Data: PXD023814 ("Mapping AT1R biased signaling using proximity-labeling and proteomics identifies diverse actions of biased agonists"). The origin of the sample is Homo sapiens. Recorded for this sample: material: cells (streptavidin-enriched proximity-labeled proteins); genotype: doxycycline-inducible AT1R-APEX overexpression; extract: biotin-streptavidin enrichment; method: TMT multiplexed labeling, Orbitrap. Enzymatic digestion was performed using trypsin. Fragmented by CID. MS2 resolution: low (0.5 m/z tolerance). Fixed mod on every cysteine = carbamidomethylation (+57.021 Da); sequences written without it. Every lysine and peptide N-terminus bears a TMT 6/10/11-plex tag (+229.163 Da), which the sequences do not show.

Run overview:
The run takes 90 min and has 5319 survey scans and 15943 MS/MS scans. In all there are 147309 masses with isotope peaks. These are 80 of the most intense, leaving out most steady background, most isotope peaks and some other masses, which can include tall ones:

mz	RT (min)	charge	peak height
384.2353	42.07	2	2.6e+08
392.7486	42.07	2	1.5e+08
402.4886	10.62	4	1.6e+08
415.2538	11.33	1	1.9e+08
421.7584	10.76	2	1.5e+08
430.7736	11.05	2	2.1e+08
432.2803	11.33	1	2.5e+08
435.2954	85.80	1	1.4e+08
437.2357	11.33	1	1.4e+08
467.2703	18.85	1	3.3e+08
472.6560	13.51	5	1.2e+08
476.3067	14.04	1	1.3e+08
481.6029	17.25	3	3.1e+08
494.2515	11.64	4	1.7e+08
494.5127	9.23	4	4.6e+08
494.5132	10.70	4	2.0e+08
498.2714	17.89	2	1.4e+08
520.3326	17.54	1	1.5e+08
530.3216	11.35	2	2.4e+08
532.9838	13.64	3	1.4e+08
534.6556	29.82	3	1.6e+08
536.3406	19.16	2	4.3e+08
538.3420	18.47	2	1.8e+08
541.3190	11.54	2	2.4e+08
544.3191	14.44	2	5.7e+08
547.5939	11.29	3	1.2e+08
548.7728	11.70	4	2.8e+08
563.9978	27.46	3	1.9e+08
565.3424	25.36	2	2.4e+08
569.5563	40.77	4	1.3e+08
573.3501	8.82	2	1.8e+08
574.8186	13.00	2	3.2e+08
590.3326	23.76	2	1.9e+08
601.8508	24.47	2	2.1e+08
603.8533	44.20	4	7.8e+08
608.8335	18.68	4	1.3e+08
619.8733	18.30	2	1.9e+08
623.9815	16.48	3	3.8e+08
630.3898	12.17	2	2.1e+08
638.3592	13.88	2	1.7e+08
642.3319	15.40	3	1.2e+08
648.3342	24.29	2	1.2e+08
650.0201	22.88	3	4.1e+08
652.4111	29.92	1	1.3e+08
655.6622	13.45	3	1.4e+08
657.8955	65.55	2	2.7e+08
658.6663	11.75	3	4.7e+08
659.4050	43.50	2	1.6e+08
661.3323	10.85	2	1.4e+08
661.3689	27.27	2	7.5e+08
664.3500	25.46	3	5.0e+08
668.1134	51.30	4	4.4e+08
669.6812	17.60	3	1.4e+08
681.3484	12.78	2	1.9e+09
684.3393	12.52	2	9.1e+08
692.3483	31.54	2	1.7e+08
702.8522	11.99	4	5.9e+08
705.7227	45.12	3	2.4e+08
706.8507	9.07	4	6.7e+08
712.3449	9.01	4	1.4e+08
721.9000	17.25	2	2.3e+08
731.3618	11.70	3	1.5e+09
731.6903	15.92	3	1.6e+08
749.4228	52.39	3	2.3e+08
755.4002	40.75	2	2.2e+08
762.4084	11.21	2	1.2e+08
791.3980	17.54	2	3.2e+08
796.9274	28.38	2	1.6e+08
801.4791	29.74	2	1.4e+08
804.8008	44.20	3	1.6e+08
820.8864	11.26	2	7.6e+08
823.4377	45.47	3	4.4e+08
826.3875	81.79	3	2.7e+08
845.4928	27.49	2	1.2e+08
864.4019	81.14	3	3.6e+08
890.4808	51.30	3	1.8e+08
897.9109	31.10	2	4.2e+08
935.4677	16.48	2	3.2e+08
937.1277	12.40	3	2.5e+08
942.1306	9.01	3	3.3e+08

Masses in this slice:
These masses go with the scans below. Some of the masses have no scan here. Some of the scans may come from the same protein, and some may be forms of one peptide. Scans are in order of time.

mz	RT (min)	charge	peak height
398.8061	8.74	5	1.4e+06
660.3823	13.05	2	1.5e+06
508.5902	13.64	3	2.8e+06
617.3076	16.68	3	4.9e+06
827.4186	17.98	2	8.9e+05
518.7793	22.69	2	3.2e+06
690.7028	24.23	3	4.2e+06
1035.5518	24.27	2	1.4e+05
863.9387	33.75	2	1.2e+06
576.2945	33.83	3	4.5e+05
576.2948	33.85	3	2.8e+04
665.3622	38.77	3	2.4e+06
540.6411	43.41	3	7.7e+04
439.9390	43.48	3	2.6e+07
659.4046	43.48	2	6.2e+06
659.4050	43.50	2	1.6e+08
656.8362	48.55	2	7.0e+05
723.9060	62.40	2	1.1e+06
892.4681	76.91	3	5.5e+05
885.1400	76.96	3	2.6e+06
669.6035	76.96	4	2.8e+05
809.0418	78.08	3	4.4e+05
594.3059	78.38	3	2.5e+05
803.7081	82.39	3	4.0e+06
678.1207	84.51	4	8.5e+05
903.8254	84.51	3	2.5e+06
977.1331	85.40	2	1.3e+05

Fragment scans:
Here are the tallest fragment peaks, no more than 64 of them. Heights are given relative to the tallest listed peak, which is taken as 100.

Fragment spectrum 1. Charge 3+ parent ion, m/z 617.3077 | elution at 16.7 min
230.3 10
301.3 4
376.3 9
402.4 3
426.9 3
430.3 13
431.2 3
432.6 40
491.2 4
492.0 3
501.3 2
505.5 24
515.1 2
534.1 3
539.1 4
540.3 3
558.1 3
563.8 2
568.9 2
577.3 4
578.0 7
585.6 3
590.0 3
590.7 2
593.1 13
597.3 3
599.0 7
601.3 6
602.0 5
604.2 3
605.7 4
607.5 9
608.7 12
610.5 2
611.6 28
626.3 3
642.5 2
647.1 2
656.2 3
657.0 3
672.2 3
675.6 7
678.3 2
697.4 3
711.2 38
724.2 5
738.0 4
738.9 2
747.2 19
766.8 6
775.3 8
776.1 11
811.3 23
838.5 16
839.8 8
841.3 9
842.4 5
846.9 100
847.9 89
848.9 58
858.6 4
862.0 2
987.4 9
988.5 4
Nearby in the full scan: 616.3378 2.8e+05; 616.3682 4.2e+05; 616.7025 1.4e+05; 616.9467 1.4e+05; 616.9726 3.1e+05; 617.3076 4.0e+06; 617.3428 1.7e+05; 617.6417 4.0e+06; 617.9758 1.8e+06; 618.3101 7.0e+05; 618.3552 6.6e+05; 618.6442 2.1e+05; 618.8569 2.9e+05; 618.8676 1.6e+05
Candidates:
1) AEAGGGWEGSASYK with a sodium ion in place of a proton (+21.982 Da); the site is not settled, probability 0.90
Matched peaks: 301.3 [b1]; 376.3 [y1]; 430.3 [b2]; 431.2 [b2 isotope]; 501.3 [b3]; 505.5 [b8++]; 611.6 [parent-H2O+++]; 626.3 [y3]; 672.2 [b6]; 675.6 [y11++]; 697.4 [y4]; 711.2 [y12++]; 775.3 [y13++]; 841.3 [y6]; 842.4 [y6 isotope]; 858.6 [b7]

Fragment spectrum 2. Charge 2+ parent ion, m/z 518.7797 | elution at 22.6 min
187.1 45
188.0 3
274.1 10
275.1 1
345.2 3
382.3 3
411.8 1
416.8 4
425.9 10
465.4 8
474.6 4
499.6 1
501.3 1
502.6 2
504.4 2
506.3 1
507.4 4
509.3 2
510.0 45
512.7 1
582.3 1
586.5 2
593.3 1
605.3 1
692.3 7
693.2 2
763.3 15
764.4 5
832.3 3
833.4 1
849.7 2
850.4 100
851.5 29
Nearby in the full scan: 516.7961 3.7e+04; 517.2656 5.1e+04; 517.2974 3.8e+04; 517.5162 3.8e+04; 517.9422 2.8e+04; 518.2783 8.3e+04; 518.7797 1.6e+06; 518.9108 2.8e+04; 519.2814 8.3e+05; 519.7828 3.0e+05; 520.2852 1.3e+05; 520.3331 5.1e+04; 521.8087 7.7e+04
Candidates:
1) DFTVASPA, probability 0.98
Matched peaks: 187.1 [y2]; 274.1 [y3]; 510.0 [parent-H2O++]; 763.3 [b5]; 764.4 [b5 isotope]; 832.3 [b6-H2O]; 833.4 [b6-H2O isotope]; 850.4 [b6]; 851.5 [b6 isotope]

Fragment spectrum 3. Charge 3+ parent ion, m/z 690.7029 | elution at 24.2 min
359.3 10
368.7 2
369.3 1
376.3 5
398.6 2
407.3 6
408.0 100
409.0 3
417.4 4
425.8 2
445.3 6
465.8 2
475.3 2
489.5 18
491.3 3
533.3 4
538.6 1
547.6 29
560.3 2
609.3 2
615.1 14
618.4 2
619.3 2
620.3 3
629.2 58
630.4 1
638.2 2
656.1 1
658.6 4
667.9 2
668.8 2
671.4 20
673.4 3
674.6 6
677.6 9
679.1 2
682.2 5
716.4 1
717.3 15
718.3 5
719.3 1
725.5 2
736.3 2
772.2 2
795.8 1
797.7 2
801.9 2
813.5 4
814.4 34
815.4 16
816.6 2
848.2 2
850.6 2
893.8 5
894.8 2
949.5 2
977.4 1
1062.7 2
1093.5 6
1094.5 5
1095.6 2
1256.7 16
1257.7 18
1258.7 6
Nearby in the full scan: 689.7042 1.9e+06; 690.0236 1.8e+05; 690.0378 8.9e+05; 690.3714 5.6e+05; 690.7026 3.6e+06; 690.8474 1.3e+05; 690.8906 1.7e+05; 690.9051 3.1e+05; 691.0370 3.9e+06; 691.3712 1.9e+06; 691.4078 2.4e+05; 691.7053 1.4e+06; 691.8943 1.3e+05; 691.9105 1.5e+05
Candidates:
1) SQPPPPPYYPPEDK, probability 0.99
Matched peaks: 359.3 [y4++ or y1-NH3]; 376.3 [y1]; 408.0 [y5++]; 445.3 [b2]; 489.5 [y6++]; 491.3 [y2]; 547.6 [b8++]; 620.3 [y3]; 629.2 [b9++]; 677.6 [b10++]; 717.3 [y4]; 813.5 [y12++]; 814.4 [y5]; 1093.5 [b8]; 1094.5 [b8 isotope]; 1256.7 [b9]

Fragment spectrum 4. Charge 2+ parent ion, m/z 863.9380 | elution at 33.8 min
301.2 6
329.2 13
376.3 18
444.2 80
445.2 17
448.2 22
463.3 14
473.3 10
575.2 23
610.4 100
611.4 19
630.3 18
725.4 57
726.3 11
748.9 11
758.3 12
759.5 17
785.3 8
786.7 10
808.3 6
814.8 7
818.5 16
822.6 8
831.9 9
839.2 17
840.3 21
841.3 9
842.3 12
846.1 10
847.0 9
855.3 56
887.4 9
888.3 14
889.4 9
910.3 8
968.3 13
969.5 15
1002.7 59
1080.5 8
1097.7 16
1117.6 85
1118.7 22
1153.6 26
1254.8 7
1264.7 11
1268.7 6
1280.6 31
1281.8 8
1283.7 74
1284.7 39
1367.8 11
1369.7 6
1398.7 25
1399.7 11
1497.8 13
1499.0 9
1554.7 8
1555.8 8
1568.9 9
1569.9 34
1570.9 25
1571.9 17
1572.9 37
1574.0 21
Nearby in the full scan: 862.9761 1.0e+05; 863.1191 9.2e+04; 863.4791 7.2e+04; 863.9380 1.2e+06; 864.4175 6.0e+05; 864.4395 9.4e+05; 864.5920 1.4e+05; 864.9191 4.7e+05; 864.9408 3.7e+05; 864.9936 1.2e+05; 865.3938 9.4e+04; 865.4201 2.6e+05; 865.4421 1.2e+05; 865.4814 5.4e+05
Candidates:
1) VDWQEN(deam)DFSK, probability 0.95
Matched peaks: 301.2 [a1]; 329.2 [b1]; 376.3 [y1]; 444.2 [b2]; 445.2 [b2 isotope]; 463.3 [y2]; 610.4 [y3]; 611.4 [y3 isotope]; 630.3 [b3]; 725.4 [y4]; 726.3 [y4 isotope]; 758.3 [b4]; 840.3 [y5]; 841.3 [y5 isotope]; 855.3 [parent-H2O++]; 887.4 [b5]; 969.5 [y6]; 1080.5 [y7-NH3]; 1117.6 [b7]; 1118.7 [b7 isotope]; 1264.7 [b8]; 1283.7 [y8]; 1284.7 [y8 isotope]; 1398.7 [y9]; 1399.7 [y9 isotope]

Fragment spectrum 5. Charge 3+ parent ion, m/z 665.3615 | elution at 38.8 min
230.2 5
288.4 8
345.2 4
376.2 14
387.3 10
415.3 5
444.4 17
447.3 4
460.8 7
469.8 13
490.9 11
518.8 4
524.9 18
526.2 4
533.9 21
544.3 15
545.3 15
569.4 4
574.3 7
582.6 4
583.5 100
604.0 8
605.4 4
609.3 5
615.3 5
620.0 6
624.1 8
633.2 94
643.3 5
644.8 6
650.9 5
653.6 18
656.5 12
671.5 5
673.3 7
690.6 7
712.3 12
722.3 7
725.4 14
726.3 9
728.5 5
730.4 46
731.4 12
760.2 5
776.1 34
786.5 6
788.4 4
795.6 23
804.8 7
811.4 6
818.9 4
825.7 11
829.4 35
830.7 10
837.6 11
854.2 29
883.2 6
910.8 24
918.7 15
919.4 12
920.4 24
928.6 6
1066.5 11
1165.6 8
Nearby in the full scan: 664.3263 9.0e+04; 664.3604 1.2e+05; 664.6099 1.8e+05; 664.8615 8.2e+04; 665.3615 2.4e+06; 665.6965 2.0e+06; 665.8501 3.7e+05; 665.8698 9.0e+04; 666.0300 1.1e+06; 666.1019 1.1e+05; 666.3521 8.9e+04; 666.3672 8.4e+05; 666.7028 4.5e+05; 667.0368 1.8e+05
Candidates:
1) DTYLDTQVVGQTGVIR, probability 0.99
Matched peaks: 288.4 [y2]; 345.2 [b1]; 387.3 [y3]; 415.3 [y8++]; 444.4 [y4]; 469.8 [b6++]; 533.9 [b7++]; 545.3 [y5]; 574.3 [b8-H2O++]; 583.5 [b8++]; 609.3 [b3]; 633.2 [b9++]; 656.5 [y6-NH3]; 673.3 [y6]; 712.3 [y7-H2O]; 722.3 [b4]; 725.4 [b11++]; 730.4 [y7]; 731.4 [y7 isotope]; 776.1 [b12++]; 795.6 [b13-H2O++]; 825.7 [y15++]; 829.4 [y8]; 837.6 [b5]; 854.2 [b14++]; 910.8 [b15++]; 920.4 [b6-H2O]; 928.6 [y9]; 1066.5 [b7]; 1165.6 [b8]

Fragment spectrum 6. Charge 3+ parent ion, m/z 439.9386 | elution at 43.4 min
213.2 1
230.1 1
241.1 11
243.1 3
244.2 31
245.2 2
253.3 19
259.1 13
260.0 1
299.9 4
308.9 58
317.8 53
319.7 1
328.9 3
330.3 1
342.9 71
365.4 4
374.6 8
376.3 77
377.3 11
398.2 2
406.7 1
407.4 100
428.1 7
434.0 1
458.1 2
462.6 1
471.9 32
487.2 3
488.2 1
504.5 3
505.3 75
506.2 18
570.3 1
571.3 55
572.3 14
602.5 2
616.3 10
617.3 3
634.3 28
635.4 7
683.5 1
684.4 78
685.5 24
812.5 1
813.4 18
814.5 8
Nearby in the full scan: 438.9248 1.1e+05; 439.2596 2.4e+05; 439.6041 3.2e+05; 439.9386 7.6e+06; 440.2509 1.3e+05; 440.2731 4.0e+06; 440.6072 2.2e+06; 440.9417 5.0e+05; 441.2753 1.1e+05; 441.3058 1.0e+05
Candidates:
1) LDLLEEK, probability 0.99
Matched peaks: 253.3 [y2++]; 317.8 [y3++]; 342.9 [b4++]; 365.4 [y4-H2O++]; 376.3 [y1]; 377.3 [y1 isotope]; 407.4 [b5++]; 471.9 [b6++]; 487.2 [y2-H2O]; 505.3 [y2]; 506.2 [y2 isotope]; 571.3 [b3]; 572.3 [b3 isotope]; 616.3 [y3-H2O]; 634.3 [y3]; 635.4 [y3 isotope]; 684.4 [b4]; 685.5 [b4 isotope]; 813.4 [b5]; 814.5 [b5 isotope]

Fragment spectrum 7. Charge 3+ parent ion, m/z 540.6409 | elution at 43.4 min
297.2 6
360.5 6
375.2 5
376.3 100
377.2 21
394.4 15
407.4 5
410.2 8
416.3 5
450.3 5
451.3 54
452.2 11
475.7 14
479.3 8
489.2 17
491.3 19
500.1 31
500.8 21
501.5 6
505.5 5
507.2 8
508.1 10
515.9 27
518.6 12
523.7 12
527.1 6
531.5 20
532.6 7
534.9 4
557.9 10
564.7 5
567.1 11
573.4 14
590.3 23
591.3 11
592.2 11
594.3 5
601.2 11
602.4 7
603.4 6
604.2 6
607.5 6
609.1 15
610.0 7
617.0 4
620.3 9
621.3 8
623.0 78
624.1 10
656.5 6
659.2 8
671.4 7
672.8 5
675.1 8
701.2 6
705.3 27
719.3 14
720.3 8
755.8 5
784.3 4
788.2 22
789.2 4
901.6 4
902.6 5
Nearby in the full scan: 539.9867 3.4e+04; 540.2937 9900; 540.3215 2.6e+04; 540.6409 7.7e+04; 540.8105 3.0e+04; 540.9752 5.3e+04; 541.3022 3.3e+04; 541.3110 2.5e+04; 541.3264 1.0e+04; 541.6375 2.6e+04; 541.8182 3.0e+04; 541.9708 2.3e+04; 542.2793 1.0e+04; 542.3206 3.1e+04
Candidates:
1) DAQMLIEDVK, probability 0.99
Matched peaks: 376.3 [y1]; 377.2 [y1 isotope]; 416.3 [b2]; 451.3 [b6++]; 515.9 [b7++]; 573.4 [b8++ or y3-NH3]; 590.3 [y3]; 591.3 [y3 isotope]; 623.0 [b9++]; 675.1 [b4]; 719.3 [y4]; 720.3 [y4 isotope]; 788.2 [b5]; 789.2 [b5 isotope]; 901.6 [b6]

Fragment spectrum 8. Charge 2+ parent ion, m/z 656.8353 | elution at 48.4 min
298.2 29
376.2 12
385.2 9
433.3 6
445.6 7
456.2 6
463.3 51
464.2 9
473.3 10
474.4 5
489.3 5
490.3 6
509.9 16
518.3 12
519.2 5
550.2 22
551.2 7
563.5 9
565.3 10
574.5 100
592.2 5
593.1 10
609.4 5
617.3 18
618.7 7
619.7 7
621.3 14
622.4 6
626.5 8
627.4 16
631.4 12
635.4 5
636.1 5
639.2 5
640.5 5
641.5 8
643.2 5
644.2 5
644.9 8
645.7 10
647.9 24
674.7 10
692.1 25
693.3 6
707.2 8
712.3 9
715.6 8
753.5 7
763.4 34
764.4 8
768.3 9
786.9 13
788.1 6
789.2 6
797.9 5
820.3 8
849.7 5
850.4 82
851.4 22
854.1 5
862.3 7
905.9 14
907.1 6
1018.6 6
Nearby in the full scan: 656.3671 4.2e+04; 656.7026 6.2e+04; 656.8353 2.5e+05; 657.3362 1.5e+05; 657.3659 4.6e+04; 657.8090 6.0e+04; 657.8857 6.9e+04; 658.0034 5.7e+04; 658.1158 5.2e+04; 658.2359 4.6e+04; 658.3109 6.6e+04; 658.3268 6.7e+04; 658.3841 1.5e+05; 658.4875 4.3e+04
Compared with scan 2, the neutral mass is about 276.11 Da heavier. Recurring here: scan 2's b5 and b6. Shifted by that mass: scan 2's y2 to 463.3 (y4 here), y3 to 550.2 (y5 here).
Candidates:
1) DFTVASPAEF, probability 0.99
Matched peaks: 463.3 [y4]; 550.2 [y5]; 551.2 [y5 isotope]; 565.3 [a3]; 621.3 [y6]; 622.4 [y6 isotope]; 647.9 [parent-H2O++]; 763.4 [b5]; 764.4 [b5 isotope]; 850.4 [b6]; 851.4 [b6 isotope]; 1018.6 [b8]

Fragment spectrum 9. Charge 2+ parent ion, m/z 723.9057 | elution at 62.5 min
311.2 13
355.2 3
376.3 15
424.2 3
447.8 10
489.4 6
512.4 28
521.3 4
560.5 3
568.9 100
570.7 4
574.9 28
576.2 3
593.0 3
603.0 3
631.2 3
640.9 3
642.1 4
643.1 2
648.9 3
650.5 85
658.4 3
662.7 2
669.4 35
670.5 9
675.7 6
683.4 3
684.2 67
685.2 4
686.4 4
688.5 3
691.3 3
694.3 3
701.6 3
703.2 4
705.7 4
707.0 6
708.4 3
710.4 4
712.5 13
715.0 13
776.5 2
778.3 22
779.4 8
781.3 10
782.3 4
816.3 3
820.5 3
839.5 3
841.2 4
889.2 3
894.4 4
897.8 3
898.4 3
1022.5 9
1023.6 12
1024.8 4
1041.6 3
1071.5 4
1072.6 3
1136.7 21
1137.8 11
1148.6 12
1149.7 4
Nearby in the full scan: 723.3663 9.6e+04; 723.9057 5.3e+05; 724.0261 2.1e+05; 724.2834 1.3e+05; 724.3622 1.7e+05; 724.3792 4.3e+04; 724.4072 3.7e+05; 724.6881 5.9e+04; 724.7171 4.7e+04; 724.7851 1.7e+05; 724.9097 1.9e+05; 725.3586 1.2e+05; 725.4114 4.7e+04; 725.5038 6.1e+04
Candidates:
1) ILNVPQELYE, probability 0.75
Matched peaks: 311.2 [y2]; 424.2 [y3]; 669.4 [b4]; 670.5 [b4 isotope]; 715.0 [parent-H2O++]; 778.3 [y6]; 779.4 [y6 isotope]; 894.4 [b6]; 1023.6 [b7]; 1136.7 [b8]; 1137.8 [b8 isotope]

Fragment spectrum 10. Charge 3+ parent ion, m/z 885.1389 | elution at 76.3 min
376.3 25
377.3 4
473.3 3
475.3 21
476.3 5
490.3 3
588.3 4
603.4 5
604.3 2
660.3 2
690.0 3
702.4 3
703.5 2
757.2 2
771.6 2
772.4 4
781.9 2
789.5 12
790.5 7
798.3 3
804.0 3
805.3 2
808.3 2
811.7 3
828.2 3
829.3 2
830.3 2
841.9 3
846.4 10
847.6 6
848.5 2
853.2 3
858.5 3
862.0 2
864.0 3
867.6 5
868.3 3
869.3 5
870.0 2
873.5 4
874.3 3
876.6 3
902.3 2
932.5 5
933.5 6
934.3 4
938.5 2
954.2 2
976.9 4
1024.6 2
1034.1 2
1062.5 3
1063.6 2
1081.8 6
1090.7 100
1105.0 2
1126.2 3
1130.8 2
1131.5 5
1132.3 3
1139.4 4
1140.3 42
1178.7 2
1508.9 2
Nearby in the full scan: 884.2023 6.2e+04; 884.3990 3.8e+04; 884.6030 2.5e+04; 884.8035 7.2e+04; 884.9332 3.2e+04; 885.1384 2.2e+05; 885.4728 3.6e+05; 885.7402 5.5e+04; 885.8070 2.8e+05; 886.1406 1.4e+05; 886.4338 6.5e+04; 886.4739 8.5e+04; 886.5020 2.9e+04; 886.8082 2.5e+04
Candidates:
1) FIIGSVSEDNSEDEISNLVK, probability 0.99
Matched peaks: 376.3 [y1]; 475.3 [y2]; 476.3 [y2 isotope]; 490.3 [b2]; 603.4 [b3]; 604.3 [b3 isotope]; 702.4 [y4]; 789.5 [y5]; 790.5 [y5 isotope]; 846.4 [b6]; 847.6 [b6 isotope]; 876.6 [b14++]; 933.5 [b7]; 934.3 [b7 isotope]; 1062.5 [b8]; 1063.6 [b8 isotope]

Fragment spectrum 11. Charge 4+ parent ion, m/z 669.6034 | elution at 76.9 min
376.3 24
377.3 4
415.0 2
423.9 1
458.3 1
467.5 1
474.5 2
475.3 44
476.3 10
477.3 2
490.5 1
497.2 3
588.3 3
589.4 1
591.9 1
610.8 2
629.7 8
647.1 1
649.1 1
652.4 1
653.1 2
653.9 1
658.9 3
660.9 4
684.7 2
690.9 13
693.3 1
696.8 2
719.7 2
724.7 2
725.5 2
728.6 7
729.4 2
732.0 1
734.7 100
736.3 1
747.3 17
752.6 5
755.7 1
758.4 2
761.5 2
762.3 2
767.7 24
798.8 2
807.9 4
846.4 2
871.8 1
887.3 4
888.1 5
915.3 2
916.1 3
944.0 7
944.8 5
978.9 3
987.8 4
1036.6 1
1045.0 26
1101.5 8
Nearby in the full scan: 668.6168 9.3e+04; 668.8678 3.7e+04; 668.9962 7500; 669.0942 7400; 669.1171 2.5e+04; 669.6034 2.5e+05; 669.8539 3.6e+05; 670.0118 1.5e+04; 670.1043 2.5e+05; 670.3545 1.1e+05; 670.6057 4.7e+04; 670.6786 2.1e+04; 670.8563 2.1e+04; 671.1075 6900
Against scan 10, the neutral mass is about 21.99 Da heavier. The peaks in common include that scan's y1 and y2. Moved by the same mass, divided by the ion's charge: that scan's b14++ to 887.3.
Candidates:
1) FIIGSVSEDNSEDEISNLVK, carrying a sodium ion in place of a proton (+21.982 Da) at an undetermined site, probability 0.90
Matched peaks: 376.3 [y1]; 475.3 [y2]; 476.3 [y2 isotope]; 588.3 [y3]; 589.4 [y3 isotope]; 747.3 [b5]; 887.3 [b14++]; 944.0 [b15++]; 1045.0 [b17++]

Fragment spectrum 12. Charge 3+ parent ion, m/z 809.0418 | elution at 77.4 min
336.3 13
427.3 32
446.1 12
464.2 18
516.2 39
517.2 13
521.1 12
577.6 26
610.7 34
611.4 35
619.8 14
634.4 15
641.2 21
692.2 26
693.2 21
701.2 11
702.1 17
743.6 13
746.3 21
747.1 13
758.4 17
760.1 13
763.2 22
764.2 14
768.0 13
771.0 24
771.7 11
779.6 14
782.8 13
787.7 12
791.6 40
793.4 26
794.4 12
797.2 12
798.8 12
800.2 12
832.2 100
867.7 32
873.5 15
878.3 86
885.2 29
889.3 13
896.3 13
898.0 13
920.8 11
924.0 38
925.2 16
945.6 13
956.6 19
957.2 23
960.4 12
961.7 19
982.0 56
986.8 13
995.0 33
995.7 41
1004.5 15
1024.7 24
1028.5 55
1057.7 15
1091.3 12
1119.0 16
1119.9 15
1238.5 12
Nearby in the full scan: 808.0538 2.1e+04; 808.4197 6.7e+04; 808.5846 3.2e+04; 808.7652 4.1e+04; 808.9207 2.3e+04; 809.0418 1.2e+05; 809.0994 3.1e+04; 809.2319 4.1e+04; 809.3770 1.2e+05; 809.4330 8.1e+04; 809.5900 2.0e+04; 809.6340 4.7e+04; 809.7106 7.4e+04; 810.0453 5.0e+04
Candidates:
1) ETASGDVDSFYNFADIQM(ox)GI, probability 0.90
Matched peaks: 336.3 [y3]; 464.2 [y4]; 619.8 [b10++]; 692.2 [y6 or b11-H2O++]; 758.4 [b12++]; 763.2 [y7]; 764.2 [y7 isotope]; 832.2 [b13++]; 867.7 [b14++]; 889.3 [b7]; 1004.5 [b8]; 1024.7 [y9]; 1091.3 [b9]; 1119.0 [b18++]; 1238.5 [b10]

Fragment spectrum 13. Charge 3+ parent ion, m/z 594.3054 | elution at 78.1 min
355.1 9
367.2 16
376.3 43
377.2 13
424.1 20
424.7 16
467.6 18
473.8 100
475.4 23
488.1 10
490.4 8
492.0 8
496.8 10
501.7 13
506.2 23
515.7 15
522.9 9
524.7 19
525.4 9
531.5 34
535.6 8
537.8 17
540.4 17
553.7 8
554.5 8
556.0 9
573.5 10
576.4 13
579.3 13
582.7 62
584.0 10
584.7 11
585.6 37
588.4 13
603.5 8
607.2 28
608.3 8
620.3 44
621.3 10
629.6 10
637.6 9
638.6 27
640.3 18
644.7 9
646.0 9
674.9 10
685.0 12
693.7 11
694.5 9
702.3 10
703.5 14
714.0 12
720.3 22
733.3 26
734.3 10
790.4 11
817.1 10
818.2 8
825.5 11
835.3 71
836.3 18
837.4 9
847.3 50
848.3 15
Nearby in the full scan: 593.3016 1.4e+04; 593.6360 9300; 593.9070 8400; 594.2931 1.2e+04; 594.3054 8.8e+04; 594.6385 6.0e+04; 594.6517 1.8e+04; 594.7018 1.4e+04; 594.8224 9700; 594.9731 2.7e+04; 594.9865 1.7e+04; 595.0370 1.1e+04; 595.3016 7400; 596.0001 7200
Candidates: none found

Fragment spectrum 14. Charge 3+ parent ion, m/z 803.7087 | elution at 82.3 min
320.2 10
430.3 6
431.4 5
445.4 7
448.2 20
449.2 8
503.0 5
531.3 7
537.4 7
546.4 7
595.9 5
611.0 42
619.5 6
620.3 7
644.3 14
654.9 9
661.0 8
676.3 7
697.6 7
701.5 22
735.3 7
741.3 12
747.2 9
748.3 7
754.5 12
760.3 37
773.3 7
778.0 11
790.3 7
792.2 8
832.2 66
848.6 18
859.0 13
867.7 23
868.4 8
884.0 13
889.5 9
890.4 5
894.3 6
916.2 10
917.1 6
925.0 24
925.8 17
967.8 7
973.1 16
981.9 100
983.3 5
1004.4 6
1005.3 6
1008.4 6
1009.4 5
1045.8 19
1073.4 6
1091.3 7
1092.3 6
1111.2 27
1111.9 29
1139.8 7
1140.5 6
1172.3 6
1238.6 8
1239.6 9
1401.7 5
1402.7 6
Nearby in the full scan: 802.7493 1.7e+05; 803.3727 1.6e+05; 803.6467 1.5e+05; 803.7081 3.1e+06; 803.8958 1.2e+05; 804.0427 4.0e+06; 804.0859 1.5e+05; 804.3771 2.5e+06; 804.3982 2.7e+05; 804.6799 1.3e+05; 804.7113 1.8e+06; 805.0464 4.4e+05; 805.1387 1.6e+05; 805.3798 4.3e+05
Against scan 12, this peptide measures about 16.00 Da lighter. The peaks in common include that scan's b7, b8, b9, b10, b13++ and b14++. Shifted by that mass, divided by the ion's charge: that scan's b18++ to 1111.2, y3 to 320.2, y4 to 448.2, y7 to 747.2, y9 to 1008.4.
Candidates:
1) ETASGDVDSFYNFADIQMGI, probability 0.90
Matched peaks: 320.2 [y3]; 448.2 [y4]; 449.2 [y4 isotope]; 531.3 [b3]; 611.0 [b10-H2O++]; 676.3 [y6]; 701.5 [b11++]; 747.2 [y7]; 790.3 [b6]; 832.2 [b13++]; 867.7 [b14++]; 889.5 [b7]; 890.4 [b7 isotope]; 894.3 [y8]; 925.0 [b15++]; 981.9 [b16++]; 1004.4 [b8]; 1008.4 [y9]; 1009.4 [y9 isotope]; 1045.8 [b17++]; 1073.4 [b9-H2O]; 1091.3 [b9]; 1092.3 [b9 isotope]; 1111.2 [b18++]; 1238.6 [b10]; 1401.7 [b11]

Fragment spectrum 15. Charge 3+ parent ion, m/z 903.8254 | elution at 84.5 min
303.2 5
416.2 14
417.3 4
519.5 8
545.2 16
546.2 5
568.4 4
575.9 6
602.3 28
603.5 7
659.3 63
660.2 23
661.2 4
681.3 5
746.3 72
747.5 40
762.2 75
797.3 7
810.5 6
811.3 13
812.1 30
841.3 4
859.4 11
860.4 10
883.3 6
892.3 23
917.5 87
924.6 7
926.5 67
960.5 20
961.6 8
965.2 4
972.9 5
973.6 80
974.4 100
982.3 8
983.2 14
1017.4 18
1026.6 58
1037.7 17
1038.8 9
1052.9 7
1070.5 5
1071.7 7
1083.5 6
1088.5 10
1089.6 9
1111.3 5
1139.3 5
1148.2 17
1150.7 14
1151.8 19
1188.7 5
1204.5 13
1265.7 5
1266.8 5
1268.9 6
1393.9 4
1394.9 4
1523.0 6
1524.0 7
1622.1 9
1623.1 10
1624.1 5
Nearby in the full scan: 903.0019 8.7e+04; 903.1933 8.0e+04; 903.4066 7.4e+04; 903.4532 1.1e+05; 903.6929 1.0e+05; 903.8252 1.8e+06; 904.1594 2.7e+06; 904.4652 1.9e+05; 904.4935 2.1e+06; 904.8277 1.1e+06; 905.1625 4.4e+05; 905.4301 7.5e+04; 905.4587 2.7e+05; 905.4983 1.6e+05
Candidates:
1) PLQIENIIDQEVQTLSGGELQR, probability 0.99
Matched peaks: 303.2 [y2]; 416.2 [y3]; 417.3 [y3 isotope]; 545.2 [y4]; 546.2 [y4 isotope]; 568.4 [b3]; 602.3 [y5]; 603.5 [y5 isotope]; 659.3 [y6]; 660.2 [y6 isotope]; 681.3 [b4]; 746.3 [y7]; 762.2 [b11++]; 810.5 [b5]; 811.3 [b12++]; 859.4 [y8]; 924.6 [b6]; 926.5 [b14++]; 960.5 [y9]; 961.6 [y9 isotope]; 973.6 [b15-H2O++]; 1026.6 [b16++]; 1037.7 [b7]; 1038.8 [b7 isotope]; 1070.5 [y10-H2O]; 1071.7 [y19++]; 1088.5 [y10]; 1089.6 [y10 isotope]; 1150.7 [b8]; 1204.5 [b20++]; 1265.7 [b9]

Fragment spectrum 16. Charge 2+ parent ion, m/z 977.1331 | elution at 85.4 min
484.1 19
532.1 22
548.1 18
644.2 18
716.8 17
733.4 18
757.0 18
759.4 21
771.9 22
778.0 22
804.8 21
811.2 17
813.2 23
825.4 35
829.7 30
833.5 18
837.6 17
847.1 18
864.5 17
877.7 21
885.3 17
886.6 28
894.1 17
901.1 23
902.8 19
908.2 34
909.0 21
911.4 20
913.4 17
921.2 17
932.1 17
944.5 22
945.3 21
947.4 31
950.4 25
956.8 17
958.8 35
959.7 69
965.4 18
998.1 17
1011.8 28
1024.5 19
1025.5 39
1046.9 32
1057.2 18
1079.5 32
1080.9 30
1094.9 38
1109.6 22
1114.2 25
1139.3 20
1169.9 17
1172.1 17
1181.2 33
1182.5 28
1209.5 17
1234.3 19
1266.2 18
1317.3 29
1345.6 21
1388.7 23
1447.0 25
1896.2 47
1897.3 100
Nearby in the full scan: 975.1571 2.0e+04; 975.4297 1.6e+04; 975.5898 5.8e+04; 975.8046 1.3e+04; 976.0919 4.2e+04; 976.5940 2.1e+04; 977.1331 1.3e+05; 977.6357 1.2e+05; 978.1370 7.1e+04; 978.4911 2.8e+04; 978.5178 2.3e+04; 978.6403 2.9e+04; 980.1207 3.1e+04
Candidates: no reliable match

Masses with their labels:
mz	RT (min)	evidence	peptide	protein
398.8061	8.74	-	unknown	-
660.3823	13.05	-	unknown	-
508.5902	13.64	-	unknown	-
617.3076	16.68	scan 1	AEAGGGWEGSASYK with a sodium ion in place of a proton (+21.982 Da); the site is not settled	WBP2
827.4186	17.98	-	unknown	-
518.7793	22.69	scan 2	DFTVASPA	ACACA (or a close relative)
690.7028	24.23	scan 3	SQPPPPPYYPPEDK	WBP2
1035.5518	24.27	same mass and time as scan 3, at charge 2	SQPPPPPYYPPEDK	WBP2
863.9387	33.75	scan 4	VDWQEN(deam)DFSK	ACACA
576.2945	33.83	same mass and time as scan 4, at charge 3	VDWQEN(deam)DFSK	ACACA
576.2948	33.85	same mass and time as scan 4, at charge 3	VDWQEN(deam)DFSK	ACACA
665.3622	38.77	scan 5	DTYLDTQVVGQTGVIR	SUPT5H
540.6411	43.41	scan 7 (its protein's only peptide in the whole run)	DAQMLIEDVK	SUPT6H (rests on one peptide)
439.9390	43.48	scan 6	LDLLEEK	ACACA
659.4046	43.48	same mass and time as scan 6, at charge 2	LDLLEEK	ACACA
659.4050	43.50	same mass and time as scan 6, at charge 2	LDLLEEK	ACACA
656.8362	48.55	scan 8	DFTVASPAEF	ACACA (or a close relative)
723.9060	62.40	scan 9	ILNVPQELYE (uncertain)	ACACA, if the peptide is right
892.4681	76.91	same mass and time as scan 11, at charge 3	FIIGSVSEDNSEDEISNLVK and a sodium ion in place of a proton (+21.982 Da), position not fixed by the fragments	ACACA
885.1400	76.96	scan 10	FIIGSVSEDNSEDEISNLVK	ACACA
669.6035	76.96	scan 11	FIIGSVSEDNSEDEISNLVK plus a sodium ion in place of a proton (+21.982 Da), site not determined	ACACA
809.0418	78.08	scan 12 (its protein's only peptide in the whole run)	ETASGDVDSFYNFADIQM(ox)GI	RP2 (rests on one peptide)
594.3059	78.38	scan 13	unknown	-
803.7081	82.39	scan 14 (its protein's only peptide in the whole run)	ETASGDVDSFYNFADIQMGI	RP2 (rests on one peptide)
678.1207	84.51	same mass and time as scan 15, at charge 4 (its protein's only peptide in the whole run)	PLQIENIIDQEVQTLSGGELQR	ABCE1 (rests on one peptide)
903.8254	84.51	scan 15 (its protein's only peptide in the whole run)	PLQIENIIDQEVQTLSGGELQR	ABCE1 (rests on one peptide)
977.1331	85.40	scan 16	unknown	-

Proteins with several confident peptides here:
- Scans 1 and 3: 2 peptides of WW domain-binding protein 2 (WBP2, Q969T9). These scans cover residues 98-111 and 245-258 of its 261 residues.
- Scans 2, 4, 6, 8, 10 and 11: 5 peptides of Acetyl-CoA carboxylase 1 (ACACA, Q13085). These scans cover residues 19-45, 99-108 and 267-276 of its 2346 residues. 2 of the peptides could also come from a close relative. Scan 9 may belong here too.